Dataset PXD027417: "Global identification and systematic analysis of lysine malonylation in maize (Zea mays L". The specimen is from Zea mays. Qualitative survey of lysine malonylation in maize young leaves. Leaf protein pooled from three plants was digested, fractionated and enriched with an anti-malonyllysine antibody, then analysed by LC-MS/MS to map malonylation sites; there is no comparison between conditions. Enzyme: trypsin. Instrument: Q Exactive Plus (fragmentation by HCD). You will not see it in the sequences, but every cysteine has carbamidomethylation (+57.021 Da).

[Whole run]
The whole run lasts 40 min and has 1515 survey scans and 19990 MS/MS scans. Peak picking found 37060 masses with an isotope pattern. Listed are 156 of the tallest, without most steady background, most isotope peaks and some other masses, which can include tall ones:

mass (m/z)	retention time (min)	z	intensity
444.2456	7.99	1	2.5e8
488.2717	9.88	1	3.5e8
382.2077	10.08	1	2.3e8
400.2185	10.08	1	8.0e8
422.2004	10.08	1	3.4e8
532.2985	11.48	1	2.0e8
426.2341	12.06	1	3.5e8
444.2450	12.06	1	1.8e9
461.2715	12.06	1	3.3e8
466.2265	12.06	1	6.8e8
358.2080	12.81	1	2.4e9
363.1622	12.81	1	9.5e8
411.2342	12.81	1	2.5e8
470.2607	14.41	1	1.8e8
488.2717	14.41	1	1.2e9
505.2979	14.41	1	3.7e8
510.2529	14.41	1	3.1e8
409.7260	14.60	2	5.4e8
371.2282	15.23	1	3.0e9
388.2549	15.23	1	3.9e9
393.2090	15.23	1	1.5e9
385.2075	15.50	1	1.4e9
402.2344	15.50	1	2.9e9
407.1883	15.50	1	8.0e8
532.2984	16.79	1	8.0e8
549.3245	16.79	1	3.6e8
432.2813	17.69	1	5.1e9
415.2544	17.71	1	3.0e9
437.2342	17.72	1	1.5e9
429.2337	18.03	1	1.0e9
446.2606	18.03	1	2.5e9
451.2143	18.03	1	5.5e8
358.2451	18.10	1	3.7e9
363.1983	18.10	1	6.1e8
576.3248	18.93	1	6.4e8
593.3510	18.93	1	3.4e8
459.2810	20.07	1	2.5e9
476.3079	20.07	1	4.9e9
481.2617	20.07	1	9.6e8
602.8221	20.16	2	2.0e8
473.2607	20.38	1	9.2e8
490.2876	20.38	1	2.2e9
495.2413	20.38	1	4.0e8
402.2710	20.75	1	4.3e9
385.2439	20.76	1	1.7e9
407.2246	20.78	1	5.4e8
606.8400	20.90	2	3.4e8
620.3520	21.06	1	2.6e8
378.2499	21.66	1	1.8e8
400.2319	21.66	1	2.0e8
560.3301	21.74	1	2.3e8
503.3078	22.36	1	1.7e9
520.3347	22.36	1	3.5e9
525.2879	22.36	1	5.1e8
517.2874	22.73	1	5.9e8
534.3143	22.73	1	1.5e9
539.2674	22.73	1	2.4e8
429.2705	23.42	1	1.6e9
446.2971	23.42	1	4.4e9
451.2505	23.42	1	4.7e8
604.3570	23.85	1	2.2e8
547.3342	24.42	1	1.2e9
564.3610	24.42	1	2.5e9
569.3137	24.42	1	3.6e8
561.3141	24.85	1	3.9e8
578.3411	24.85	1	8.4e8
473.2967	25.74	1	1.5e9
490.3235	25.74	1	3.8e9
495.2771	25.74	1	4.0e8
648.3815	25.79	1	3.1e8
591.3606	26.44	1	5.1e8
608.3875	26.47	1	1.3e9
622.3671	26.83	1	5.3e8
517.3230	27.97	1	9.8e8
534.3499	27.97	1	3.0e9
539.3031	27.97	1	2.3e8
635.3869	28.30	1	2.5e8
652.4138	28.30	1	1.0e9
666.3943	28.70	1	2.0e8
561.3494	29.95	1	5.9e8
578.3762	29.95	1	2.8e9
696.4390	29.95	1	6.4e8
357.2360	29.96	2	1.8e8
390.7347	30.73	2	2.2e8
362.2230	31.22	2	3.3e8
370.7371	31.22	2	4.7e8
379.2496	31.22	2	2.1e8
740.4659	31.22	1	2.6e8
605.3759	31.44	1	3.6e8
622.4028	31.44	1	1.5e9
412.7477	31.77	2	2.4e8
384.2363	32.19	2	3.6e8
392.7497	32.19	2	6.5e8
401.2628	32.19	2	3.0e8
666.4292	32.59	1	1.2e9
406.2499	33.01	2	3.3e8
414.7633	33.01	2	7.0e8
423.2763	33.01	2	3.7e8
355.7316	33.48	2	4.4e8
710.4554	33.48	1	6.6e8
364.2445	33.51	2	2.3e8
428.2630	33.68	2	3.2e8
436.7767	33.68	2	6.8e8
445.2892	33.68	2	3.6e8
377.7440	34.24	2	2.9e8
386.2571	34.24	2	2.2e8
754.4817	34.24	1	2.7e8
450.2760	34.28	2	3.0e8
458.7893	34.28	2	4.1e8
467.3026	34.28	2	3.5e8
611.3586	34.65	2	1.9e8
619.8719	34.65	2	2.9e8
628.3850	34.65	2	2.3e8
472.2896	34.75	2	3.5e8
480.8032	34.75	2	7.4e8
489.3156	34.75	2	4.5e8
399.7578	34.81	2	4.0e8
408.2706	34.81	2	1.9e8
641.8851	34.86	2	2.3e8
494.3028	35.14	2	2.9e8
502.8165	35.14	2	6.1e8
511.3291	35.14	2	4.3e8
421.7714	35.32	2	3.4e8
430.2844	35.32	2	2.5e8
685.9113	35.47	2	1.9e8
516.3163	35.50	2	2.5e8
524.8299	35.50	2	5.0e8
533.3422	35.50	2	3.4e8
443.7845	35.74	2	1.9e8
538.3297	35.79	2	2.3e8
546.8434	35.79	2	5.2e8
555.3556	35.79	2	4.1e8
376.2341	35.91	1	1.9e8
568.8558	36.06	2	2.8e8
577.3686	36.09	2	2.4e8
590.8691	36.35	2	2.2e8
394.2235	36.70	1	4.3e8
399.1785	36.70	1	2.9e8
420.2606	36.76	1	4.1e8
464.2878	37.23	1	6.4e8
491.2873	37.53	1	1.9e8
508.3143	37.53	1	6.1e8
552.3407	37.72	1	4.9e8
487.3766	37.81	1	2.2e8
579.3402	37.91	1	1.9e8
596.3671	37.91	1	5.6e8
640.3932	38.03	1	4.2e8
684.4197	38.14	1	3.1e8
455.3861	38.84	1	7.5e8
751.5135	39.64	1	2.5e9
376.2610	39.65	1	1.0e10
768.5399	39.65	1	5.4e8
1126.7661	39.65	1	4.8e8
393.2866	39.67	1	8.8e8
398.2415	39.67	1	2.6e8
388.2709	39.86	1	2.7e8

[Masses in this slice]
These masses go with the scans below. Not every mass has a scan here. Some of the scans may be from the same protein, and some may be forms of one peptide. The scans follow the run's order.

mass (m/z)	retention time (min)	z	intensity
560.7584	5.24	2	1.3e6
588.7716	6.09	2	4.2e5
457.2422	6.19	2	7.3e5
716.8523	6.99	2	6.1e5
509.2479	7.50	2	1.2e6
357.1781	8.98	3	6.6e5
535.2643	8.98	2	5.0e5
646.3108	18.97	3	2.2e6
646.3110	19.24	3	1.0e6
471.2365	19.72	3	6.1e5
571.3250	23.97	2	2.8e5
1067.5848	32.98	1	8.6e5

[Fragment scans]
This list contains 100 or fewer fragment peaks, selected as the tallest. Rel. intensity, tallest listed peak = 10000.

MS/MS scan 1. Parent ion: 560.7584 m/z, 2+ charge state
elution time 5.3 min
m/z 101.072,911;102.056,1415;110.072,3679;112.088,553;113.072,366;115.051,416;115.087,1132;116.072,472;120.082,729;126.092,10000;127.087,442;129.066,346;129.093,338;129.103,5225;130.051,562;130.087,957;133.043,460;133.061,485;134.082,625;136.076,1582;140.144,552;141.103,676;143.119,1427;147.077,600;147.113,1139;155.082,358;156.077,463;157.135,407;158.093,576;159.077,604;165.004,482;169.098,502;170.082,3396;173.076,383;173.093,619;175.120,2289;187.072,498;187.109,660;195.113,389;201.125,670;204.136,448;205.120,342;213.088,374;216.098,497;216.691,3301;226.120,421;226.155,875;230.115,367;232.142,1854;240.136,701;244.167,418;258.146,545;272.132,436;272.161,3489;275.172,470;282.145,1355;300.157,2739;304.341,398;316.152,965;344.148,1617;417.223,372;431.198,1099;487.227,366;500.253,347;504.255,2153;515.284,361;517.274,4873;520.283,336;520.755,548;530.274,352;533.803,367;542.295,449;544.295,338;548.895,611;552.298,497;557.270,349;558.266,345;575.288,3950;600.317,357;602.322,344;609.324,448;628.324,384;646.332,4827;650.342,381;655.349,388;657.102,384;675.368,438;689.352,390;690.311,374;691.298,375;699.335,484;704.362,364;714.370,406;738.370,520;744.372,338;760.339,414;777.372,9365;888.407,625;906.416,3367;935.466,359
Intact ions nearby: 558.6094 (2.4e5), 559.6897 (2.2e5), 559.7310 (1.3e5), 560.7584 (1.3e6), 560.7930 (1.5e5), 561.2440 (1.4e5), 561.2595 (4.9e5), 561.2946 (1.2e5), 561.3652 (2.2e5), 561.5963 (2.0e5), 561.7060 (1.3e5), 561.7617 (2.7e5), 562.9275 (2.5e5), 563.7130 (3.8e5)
Best hit: K[+86.0004]EMAASQNR, 0.99
Fragment matches: Q immonium = 101.072, E immonium = 102.056, R-NH3 immonium = 112.088, y1-NH3 = 158.093, y1 = 175.120, a1 = 187.109, internal AAS = 230.115, a2 = 316.152, b2 = 344.148, y3 = 417.223, y4-NH3 = 487.227, y4 = 504.255, y5-NH3 = 558.266, y5 = 575.288, y6-H2O = 628.324, y6 = 646.332, y7-NH3 = 760.339, y7 = 777.372, y8-H2O = 888.407, y8 = 906.416

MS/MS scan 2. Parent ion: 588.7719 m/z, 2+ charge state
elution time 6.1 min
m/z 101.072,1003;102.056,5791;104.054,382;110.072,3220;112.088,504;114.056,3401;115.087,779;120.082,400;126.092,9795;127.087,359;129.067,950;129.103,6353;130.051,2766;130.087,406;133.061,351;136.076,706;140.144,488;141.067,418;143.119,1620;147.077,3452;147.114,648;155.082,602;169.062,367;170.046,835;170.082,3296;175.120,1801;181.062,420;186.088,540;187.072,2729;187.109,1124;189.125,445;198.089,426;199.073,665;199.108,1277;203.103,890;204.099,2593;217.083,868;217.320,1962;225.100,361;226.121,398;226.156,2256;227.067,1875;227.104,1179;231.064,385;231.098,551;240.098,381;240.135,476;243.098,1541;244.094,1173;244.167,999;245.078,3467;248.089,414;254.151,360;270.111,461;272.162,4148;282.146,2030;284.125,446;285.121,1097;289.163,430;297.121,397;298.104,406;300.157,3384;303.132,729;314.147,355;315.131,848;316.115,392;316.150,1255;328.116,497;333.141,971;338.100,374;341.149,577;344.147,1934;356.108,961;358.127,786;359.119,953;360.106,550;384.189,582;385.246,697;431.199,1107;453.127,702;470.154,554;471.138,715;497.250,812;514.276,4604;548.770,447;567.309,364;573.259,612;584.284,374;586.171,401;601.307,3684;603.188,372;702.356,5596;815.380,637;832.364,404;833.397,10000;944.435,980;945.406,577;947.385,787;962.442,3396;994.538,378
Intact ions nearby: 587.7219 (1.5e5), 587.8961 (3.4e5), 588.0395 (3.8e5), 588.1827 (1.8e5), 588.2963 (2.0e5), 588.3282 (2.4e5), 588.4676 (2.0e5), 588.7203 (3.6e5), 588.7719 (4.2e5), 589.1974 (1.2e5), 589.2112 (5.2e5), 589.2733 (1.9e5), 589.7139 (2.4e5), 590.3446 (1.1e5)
Best hit: K[+86.0004]EMTSPQNR, 0.99
Fragment matches: Q immonium = 101.072, E immonium = 102.056, M immonium = 104.054, R-NH3 immonium = 112.088, y1 = 175.120, a1 = 187.109, y2 = 289.163, a2 = 316.150, b2 = 344.147, y4-NH3 = 497.250, y4 = 514.276, y5-NH3 = 584.284, y5 = 601.307, y6 = 702.356, y7-H2O = 815.380, y7 = 833.397, y8-H2O = 944.435, y8-NH3 = 945.406, y8 = 962.442

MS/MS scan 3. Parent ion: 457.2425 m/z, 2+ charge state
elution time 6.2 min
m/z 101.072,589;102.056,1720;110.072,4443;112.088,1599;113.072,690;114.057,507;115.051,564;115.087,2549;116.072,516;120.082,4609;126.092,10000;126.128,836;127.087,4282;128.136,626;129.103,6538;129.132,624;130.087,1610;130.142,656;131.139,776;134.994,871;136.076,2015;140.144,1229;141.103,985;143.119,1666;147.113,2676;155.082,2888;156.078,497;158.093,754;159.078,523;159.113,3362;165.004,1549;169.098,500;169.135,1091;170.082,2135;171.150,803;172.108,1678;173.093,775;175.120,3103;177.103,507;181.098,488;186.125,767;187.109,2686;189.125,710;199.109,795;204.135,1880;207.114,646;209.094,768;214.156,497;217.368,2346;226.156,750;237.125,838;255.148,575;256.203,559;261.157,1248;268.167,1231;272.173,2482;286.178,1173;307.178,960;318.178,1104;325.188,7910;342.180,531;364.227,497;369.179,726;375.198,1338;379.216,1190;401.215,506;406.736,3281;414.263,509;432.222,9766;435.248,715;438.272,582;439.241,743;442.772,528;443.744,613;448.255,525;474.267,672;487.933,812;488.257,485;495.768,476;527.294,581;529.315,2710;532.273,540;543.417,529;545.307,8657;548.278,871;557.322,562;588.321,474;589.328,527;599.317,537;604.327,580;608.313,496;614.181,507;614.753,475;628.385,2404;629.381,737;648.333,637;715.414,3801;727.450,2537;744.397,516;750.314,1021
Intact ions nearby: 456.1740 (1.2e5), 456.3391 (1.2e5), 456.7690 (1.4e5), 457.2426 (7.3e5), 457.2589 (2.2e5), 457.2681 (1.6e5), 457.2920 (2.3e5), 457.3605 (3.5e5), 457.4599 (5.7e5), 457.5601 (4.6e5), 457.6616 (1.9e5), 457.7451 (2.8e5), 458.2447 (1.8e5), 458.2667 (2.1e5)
Best hit: GPK[+86.0004]LGGGGGK, 0.99
Fragment matches: a2 = 127.087, y1-H2O = 129.103, y1-NH3 = 130.087, y1 = 147.113, b2 = 155.082, y2-H2O = 186.125, y2-NH3 = 187.109, y2 = 204.135, y3 = 261.157, y4 = 318.178, b3 = 369.179, y5 = 375.198, y6 = 432.222, y7 = 545.307

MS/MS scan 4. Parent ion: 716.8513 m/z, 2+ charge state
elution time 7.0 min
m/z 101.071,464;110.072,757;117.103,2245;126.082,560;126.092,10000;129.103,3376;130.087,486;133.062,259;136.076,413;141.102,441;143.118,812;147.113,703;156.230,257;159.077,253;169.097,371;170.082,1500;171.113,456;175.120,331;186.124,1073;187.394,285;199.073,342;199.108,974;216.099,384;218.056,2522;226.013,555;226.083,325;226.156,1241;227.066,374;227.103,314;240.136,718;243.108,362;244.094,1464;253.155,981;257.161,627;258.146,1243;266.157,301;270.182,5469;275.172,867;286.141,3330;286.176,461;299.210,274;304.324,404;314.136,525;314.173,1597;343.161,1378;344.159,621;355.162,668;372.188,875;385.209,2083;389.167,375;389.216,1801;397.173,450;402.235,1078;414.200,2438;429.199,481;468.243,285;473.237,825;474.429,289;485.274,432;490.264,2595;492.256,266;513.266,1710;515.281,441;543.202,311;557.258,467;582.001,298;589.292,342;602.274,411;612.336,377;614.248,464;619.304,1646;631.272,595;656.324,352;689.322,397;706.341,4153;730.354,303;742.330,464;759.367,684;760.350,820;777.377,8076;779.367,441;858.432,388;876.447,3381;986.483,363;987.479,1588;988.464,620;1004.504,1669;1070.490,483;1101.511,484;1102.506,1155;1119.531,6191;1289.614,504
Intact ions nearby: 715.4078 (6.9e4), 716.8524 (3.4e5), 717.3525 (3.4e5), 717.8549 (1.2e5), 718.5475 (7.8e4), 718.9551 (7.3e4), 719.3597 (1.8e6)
Best hit: VK[+86.0004]DQVASETNQK, 0.99
Fragment matches: Q immonium = 101.071, y1-H2O = 129.103, y1-NH3 = 130.087, internal VA-CO = 143.118, y1 = 147.113, internal AS = 159.077, internal VA = 171.113, internal TN = 216.099, internal NQ = 243.108, internal DQ = 244.094, y2-H2O = 257.161, y2-NH3 = 258.146, y2 = 275.172, a2 = 286.176, b2 = 314.173, internal DQV = 343.161, internal TNQ = 344.159, y3-NH3 = 372.188, internal ASET = 389.167, y3 = 389.216, internal DQVA = 414.200, b3 = 429.199, y4-NH3 = 473.237, y4 = 490.264, b4 = 557.258, y5 = 619.304, b5 = 656.324, y6 = 706.341, y7-H2O = 759.367, y7-NH3 = 760.350, y7 = 777.377, y8-H2O = 858.432, y8 = 876.447, y9-NH3 = 987.479, y9 = 1004.504, y10-H2O = 1101.511, y10-NH3 = 1102.506, y10 = 1119.531

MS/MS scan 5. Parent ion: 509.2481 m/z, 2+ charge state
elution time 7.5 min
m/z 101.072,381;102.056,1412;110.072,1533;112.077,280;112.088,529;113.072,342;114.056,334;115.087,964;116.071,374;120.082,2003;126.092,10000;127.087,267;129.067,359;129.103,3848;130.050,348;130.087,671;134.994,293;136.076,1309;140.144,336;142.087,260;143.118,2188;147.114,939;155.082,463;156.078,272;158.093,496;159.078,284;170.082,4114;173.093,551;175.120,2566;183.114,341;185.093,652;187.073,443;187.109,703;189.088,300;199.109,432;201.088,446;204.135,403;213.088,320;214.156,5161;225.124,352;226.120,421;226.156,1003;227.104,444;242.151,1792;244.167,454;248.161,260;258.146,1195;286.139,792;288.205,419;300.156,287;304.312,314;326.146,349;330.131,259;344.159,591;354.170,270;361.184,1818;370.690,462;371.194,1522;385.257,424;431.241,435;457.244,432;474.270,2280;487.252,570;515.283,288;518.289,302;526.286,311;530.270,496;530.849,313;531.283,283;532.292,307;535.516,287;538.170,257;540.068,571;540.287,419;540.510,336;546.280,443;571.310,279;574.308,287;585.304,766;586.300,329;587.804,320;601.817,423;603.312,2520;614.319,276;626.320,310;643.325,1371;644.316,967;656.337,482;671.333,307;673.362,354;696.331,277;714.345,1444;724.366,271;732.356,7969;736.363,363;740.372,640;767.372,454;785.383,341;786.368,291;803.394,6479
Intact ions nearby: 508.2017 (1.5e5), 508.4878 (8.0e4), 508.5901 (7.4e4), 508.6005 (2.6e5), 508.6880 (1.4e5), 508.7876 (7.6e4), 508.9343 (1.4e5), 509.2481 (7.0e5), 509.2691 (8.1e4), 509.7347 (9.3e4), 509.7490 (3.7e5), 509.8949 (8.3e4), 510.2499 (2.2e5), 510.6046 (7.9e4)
Best hit: K[+86.0004]AEELGER, 0.98
Fragment matches: E immonium = 102.056, R-NH3 immonium = 112.088, y1-NH3 = 158.093, y1 = 175.120, a1 = 187.109, a2 = 258.146, b2 = 286.139, internal ELG = 300.156, internal AEE = 330.131, y3-NH3 = 344.159, y3 = 361.184, y4-NH3 = 457.244, y4 = 474.270, y5-H2O = 585.304, y5-H2O 13C = 586.300, y5 = 603.312, y6 = 732.356, y7-H2O = 785.383, y7-NH3 = 786.368, y7 = 803.394

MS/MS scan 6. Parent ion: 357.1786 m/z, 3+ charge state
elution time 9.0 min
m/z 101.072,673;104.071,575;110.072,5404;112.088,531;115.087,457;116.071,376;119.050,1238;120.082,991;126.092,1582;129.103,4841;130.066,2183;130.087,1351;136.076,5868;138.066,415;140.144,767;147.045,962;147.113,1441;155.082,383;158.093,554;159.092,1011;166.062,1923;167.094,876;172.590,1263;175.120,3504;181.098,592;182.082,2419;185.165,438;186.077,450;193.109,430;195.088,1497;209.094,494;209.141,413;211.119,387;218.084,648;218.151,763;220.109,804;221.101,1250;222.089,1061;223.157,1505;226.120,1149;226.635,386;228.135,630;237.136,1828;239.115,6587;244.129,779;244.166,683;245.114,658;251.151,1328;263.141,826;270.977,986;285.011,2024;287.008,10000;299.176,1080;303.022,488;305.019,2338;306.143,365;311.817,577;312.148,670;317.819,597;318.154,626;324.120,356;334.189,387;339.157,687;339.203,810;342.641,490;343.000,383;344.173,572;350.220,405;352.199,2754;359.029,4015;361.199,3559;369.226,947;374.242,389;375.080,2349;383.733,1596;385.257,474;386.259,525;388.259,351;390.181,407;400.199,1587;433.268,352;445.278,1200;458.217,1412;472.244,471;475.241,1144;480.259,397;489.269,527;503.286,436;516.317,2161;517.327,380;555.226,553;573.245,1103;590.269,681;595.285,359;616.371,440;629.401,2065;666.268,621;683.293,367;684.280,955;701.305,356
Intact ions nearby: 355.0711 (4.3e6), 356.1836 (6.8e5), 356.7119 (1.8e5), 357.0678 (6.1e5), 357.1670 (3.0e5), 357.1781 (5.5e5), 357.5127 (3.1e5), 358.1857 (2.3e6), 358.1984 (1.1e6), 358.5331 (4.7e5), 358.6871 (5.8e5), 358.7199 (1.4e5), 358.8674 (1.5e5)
Best hit: THIQDNWR, 0.99
Fragment matches: Q immonium = 101.072, H immonium = 110.072, R-NH3 immonium = 112.088, y1-NH3 = 158.093, W immonium = 159.092, y2-NH3++ = 172.590, y1 = 175.120, a2 = 211.119, b2-H2O = 221.101, b2 = 239.115, b3-H2O = 334.189, y2-NH3 = 344.173, b3 = 352.199, y2 = 361.199, y3-NH3 = 458.217, y3 = 475.241, b4 = 480.259, y4-NH3 = 573.245, y4 = 590.269, b5 = 595.285, y5-NH3 = 701.305

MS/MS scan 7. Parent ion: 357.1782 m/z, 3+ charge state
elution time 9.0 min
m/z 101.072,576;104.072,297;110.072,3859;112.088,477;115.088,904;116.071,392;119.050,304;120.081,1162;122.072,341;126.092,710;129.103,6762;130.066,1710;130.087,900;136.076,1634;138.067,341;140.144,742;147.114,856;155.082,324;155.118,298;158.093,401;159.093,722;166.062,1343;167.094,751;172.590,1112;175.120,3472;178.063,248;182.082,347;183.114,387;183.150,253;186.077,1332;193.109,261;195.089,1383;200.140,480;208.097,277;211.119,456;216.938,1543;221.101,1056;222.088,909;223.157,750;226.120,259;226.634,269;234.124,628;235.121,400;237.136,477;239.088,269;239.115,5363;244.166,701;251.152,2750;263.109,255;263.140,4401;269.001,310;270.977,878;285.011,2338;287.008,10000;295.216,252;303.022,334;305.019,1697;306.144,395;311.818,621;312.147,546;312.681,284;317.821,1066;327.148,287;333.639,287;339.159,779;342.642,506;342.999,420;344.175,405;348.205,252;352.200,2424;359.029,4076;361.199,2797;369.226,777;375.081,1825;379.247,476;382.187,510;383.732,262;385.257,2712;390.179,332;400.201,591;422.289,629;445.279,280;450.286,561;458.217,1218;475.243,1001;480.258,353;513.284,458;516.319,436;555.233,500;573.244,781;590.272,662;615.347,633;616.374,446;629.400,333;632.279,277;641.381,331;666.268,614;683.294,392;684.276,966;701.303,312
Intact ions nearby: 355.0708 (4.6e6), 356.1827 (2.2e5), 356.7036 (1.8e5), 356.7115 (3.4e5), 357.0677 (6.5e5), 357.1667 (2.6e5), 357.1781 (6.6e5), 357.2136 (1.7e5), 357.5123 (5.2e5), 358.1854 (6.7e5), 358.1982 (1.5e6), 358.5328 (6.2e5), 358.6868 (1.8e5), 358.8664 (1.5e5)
Same precursor as scan 6 and at about the same time. The peaks in common include that scan's b2, b3, b4, y1, y2, y3 and y4.
Best hit: THIQDNWR, 0.99
Fragment matches: Q immonium = 101.072, H immonium = 110.072, R-NH3 immonium = 112.088, y1-NH3 = 158.093, W immonium = 159.093, y2-NH3++ = 172.590, y1 = 175.120, a2 = 211.119, b2-H2O = 221.101, b2 = 239.115, y2-NH3 = 344.175, b3 = 352.200, y2 = 361.199, y3-NH3 = 458.217, y3 = 475.243, b4 = 480.258, y4-NH3 = 573.244, y4 = 590.272, y5-NH3 = 701.303

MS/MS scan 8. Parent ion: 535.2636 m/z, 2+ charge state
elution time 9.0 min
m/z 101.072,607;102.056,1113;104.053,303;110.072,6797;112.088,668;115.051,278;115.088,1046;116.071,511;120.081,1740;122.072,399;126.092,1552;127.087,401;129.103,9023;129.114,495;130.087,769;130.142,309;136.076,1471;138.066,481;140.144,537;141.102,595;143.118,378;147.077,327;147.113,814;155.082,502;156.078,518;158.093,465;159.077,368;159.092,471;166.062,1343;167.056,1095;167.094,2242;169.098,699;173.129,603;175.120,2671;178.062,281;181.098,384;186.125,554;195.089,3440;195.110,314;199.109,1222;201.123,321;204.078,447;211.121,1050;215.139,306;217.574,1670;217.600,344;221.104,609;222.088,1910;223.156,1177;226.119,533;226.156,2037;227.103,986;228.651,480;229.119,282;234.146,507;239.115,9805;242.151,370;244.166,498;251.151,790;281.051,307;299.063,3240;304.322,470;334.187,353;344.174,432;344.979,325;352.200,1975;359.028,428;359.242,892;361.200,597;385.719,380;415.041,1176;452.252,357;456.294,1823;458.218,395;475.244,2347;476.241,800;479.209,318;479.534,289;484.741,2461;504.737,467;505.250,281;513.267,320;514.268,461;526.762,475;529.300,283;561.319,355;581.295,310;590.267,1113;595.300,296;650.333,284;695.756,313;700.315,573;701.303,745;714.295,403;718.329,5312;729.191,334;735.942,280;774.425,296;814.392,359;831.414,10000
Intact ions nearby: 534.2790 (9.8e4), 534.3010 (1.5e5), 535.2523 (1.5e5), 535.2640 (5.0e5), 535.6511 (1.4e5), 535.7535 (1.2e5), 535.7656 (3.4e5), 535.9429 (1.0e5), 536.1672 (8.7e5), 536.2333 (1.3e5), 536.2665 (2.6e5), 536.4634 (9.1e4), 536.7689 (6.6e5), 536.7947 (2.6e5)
The same neutral mass as scan 7, at another charge and at about the same time. Shared peaks include scan 7's b2, b3, y1, y2, y3 and y4.
Best hit: THIQDNWR, 0.99
Fragment matches: Q immonium = 101.072, H immonium = 110.072, R-NH3 immonium = 112.088, R immonium = 129.114, y1-NH3 = 158.093, W immonium = 159.092, y1 = 175.120, a2 = 211.121, b2-H2O = 221.104, internal HI-CO = 223.156, b2 = 239.115, internal IQ = 242.151, internal HI = 251.151, b3-H2O = 334.187, y2-NH3 = 344.174, b3 = 352.200, y2 = 361.200, y3-NH3 = 458.218, y3 = 475.244, y3 13C = 476.241, y7++ = 484.741, y4 = 590.267, y5-H2O = 700.315, y5-NH3 = 701.303, y5 = 718.329, y6-NH3 = 814.392, y6 = 831.414

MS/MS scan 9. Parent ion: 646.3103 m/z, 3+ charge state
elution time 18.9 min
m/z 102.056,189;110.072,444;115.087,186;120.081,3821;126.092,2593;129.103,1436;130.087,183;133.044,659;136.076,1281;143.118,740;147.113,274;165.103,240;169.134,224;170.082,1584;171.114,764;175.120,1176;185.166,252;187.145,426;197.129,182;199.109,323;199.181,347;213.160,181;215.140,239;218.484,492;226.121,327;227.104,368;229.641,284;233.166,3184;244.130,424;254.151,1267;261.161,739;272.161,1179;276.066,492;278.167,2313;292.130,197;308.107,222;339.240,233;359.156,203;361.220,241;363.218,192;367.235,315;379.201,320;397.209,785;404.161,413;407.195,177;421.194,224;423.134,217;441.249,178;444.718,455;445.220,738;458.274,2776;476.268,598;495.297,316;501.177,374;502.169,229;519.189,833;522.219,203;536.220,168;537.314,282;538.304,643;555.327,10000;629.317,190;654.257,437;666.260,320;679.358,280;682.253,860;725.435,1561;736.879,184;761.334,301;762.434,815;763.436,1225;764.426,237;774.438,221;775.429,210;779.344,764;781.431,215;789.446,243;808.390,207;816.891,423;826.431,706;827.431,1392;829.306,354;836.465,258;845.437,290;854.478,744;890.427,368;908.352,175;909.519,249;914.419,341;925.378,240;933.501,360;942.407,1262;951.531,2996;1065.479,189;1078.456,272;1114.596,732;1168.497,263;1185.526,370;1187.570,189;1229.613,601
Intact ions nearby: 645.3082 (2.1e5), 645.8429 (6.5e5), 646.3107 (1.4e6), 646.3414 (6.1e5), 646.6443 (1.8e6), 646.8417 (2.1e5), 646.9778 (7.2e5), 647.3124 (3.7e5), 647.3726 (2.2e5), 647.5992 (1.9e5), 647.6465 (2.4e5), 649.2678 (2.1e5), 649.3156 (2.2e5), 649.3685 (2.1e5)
Best hit: LFCDKDYPEK[+86.0004]PPSVR, 0.99
Fragment matches: E immonium = 102.056, F immonium = 120.081, C(cam) immonium = 133.044, Y immonium = 136.076, y1 = 175.120, internal PE-CO = 199.109, internal PE = 227.104, y4++ = 229.641, a2 = 233.166, internal DK = 244.130, b2 = 261.161, internal CD = 276.066, y5++ = 278.167, internal FC = 308.107, internal DKD = 359.156, y3 = 361.220, internal CDK = 404.161, internal KDY = 407.195, b3 = 421.194, internal FCD = 423.134, y4-NH3 = 441.249, y4 = 458.274, internal CDKD = 519.189, internal DKDY = 522.219, b4 = 536.220, y5-H2O = 537.314, y5-NH3 = 538.304, y5 = 555.327, b6-H2O = 761.334, b6 = 779.344, a7 = 914.419, b7-NH3 = 925.378, b7 = 942.407, b9 = 1168.497

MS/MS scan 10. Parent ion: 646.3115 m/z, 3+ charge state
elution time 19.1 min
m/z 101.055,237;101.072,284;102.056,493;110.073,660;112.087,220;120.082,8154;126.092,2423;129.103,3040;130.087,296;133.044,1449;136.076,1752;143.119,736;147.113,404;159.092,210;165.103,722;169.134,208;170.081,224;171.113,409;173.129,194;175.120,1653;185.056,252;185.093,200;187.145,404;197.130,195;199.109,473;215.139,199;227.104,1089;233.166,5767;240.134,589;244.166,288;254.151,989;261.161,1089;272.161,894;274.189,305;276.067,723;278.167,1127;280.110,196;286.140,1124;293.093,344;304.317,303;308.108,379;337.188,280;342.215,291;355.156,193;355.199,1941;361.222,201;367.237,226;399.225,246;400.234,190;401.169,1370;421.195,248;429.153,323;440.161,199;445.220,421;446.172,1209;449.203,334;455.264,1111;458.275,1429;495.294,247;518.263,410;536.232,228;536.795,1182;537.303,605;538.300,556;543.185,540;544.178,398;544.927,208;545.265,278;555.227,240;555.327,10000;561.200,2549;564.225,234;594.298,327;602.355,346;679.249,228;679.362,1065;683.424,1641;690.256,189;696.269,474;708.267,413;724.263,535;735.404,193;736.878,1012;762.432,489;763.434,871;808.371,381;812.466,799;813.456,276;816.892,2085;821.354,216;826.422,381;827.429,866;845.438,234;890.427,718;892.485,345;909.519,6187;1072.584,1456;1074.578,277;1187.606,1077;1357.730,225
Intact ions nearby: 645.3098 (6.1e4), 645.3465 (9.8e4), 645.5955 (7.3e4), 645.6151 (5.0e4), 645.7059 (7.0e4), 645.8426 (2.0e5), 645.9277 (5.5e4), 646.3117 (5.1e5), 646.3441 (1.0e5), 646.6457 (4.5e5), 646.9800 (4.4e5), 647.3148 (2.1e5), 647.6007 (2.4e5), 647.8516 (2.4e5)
Same precursor as scan 9 and at about the same time. A modification may sit on another residue here, which would move the fragments between the two sites. Shared peaks include scan 9's b2, b3, y1, y3, y4, y5 and y5++.
Best hit: LFCDK[+86.0004]DYPEKPPSVR, 0.99
Fragment matches: E immonium = 102.056, R-NH3 immonium = 112.087, F immonium = 120.082, C(cam) immonium = 133.044, Y immonium = 136.076, y1 = 175.120, internal PS = 185.093, internal PE-CO = 199.109, internal PE = 227.104, a2 = 233.166, b2 = 261.161, y2 = 274.189, internal CD = 276.067, y5++ = 278.167, internal FC-CO = 280.110, internal FC = 308.108, internal PEK-H2O = 337.188, y6++ = 342.215, internal PEK = 355.199, y3 = 361.222, b3 = 421.195, y8++ = 455.264, y4 = 458.275, internal YPEK = 518.263, y9++ = 536.795, y9++ 13C = 537.303, y5-NH3 = 538.300, y5 = 555.327, y6 = 683.424, y7 = 812.466, y7 13C = 813.456, y8-NH3 = 892.485, y8 = 909.519, y9 = 1072.584, y10 = 1187.606

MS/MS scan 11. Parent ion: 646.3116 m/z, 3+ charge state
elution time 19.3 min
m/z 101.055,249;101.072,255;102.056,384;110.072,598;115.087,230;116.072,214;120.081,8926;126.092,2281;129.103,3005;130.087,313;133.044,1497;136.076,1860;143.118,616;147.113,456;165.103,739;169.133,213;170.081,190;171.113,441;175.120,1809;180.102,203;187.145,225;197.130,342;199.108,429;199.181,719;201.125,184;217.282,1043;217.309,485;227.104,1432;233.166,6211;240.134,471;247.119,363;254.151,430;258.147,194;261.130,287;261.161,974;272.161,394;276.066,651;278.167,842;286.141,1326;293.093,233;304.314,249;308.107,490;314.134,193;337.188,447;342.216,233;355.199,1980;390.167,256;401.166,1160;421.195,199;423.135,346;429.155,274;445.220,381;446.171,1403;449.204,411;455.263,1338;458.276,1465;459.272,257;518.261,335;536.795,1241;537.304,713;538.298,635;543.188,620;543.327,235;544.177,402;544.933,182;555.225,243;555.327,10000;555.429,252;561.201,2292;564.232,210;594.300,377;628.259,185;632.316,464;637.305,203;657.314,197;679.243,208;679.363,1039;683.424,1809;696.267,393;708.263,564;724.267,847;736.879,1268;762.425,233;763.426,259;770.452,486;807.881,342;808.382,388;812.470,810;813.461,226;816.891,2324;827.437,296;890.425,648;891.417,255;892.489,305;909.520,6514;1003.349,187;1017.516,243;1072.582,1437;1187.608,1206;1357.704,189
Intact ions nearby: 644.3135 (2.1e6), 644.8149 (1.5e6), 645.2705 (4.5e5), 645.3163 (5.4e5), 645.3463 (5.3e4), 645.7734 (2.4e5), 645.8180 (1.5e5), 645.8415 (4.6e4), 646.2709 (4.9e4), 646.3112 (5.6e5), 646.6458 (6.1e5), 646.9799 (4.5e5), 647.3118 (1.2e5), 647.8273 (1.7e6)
Same precursor as scan 10 and at about the same time. Recurring here: scan 10's y6, y6++, y7, y8, y8++, y9, y9++ and y10.
Best hit: LFCDK[+86.0004]DYPEKPPSVR, 0.99
Fragment matches: E immonium = 102.056, F immonium = 120.081, C(cam) immonium = 133.044, Y immonium = 136.076, y1 = 175.120, internal PE-CO = 199.108, internal PE = 227.104, a2 = 233.166, internal EK-H2O = 240.134, internal EK = 258.147, internal YP = 261.130, b2 = 261.161, internal CD = 276.066, y5++ = 278.167, internal FC = 308.107, internal PEK-H2O = 337.188, y6++ = 342.216, internal PEK = 355.199, internal YPE = 390.167, b3 = 421.195, internal FCD = 423.135, y8++ = 455.263, y4 = 458.276, y4 13C = 459.272, internal YPEK = 518.261, y9++ = 536.795, y9++ 13C = 537.304, y5-NH3 = 538.298, y5 = 555.327, y6 = 683.424, y7 = 812.470, y7 13C = 813.461, y8-NH3 = 892.489, y8 = 909.520, y9 = 1072.582, y10 = 1187.608

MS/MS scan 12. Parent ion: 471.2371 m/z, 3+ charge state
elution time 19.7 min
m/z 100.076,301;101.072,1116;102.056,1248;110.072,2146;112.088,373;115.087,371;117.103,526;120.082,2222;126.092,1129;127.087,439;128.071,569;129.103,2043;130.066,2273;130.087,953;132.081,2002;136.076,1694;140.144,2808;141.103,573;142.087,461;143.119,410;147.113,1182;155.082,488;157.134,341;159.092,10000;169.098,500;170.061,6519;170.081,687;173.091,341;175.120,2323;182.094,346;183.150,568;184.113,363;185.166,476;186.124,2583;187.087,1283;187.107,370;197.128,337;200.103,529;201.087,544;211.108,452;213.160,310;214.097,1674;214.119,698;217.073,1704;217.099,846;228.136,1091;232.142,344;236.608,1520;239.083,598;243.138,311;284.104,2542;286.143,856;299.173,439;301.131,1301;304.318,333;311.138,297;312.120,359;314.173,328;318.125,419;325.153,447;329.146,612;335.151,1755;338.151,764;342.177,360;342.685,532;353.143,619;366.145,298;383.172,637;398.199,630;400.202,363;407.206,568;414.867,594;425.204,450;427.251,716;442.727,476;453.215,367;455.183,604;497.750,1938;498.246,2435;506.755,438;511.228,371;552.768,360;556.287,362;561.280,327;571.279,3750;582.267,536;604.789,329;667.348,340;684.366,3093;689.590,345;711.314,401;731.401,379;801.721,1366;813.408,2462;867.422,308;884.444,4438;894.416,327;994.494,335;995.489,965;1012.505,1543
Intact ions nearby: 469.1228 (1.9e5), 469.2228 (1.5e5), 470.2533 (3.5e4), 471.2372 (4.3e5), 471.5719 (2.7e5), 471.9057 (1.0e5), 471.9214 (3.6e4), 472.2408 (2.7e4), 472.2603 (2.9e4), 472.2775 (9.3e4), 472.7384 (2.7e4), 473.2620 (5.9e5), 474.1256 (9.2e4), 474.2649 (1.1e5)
Best hit: WNVQAELVHCR, 0.50; alternatively WNVQAEIVHCR, 0.50
Fragment matches, taking the likeliest candidate: Q immonium = 101.072, E immonium = 102.056, H immonium = 110.072, R-NH3 immonium = 112.088, W immonium = 159.092, internal AE-CO = 173.091, y1 = 175.120, internal LV-CO = 185.166, internal NV-CO = 186.124, internal QA = 200.103, internal AE = 201.087, internal LV = 213.160, internal NV = 214.119, internal VQ = 228.136, y3++ = 236.608, internal EL = 243.138, b2-NH3 = 284.104, y4++ = 286.143, internal VQA = 299.173, b2 = 301.131, internal QAE-H2O = 311.138, internal AEL = 314.173, y2-NH3 = 318.125, internal QAE = 329.146, y2 = 335.151, internal NVQ = 342.177, y5++ = 342.685, b3-NH3 = 383.172, y6-H2O++ = 398.199, b3 = 400.202, y6++ = 407.206, y7++ = 442.727, y3-NH3 = 455.183, y8-H2O++ = 497.750, y8-NH3++ = 498.246, y8++ = 506.755, b4-NH3 = 511.228, y9++ = 556.287, y4 = 571.279, b5-NH3 = 582.267, y5 = 684.366, b6-NH3 = 711.314, y6 = 813.408, y7-NH3 = 867.422, y7 = 884.444, y8-H2O = 994.494, y8 = 1012.505

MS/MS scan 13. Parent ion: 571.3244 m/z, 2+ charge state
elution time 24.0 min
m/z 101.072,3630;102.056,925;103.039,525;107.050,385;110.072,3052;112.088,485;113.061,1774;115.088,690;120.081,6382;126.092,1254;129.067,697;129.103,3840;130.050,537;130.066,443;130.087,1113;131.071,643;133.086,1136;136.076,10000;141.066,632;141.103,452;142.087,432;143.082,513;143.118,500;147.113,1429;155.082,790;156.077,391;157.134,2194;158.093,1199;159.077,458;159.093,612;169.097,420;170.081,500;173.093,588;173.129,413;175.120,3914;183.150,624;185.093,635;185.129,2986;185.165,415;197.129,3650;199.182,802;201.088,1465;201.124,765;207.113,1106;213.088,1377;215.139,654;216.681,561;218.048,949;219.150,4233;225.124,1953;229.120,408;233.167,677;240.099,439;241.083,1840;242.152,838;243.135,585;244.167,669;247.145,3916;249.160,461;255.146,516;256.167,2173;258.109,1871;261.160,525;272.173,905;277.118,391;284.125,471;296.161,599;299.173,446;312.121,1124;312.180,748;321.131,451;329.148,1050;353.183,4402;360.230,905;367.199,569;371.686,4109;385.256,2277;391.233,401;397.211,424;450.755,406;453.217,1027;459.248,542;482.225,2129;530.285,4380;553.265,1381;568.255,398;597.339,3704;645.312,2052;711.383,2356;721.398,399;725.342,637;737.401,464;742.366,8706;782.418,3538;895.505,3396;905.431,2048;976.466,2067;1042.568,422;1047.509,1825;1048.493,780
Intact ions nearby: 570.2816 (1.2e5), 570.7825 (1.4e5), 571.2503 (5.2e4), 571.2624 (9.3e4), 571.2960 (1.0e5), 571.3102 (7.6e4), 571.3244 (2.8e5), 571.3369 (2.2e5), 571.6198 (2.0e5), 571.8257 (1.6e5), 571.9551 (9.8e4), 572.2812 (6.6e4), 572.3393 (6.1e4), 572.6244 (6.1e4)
Best hit: VFLANPDLPR, 0.99
Fragment matches: R-NH3 immonium = 112.088, F immonium = 120.081, y1-NH3 = 158.093, y1 = 175.120, a2 = 219.150, b2 = 247.145, y2-NH3 = 255.146, y2 = 272.173, y5++ = 299.173, b3 = 360.230, y3 = 385.256, y5 = 597.339, y6 = 711.383, y7 = 782.418, y8 = 895.505, y9 = 1042.568

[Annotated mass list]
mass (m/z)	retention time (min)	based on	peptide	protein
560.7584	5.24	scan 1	K[+86.0004]EMAASQNR	a variant or close relative of UBC core domain-containing protein (A0A804Q7L6)
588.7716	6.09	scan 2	K[+86.0004]EMTSPQNR	UBC core domain-containing protein (A0A804Q7L6)
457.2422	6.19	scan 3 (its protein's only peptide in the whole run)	GPK[+86.0004]LGGGGGK	60S ribosomal protein L24-2 (A0A1D6KWK2) (rests on one peptide)
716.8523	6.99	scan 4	VK[+86.0004]DQVASETNQK	3-N-debenzoyl-2-deoxytaxol N-benzoyltransferase (B6TQC0)
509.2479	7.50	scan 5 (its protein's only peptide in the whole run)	K[+86.0004]AEELGER	protein-serine/threonine phosphatase (A0A317Y496) (rests on one peptide)
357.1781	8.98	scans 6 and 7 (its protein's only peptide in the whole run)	THIQDNWR	CAT2 (rests on one peptide)
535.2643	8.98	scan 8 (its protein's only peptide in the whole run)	THIQDNWR	CAT2 (rests on one peptide)
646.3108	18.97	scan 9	LFCDKDYPEK[+86.0004]PPSVR	UBC core domain-containing protein (A0A804Q7L6)
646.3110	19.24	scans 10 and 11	LFCDK[+86.0004]DYPEKPPSVR	UBC core domain-containing protein (A0A804Q7L6)
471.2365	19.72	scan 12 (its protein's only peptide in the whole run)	WNVQAELVHCR (I or L uncertain)	Chlorophyll a-b binding protein, chloroplastic (A0A3L6DZG1) (rests on one peptide)
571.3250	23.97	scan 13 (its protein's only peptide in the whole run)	VFLANPDLPR	opr5 (rests on one peptide)
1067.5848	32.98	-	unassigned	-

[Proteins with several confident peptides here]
- Scans 1, 2, 9, 10 and 11: 3 peptides of UBC core domain-containing protein (LOC100382057, A0A804Q7L6) or of its close relatives.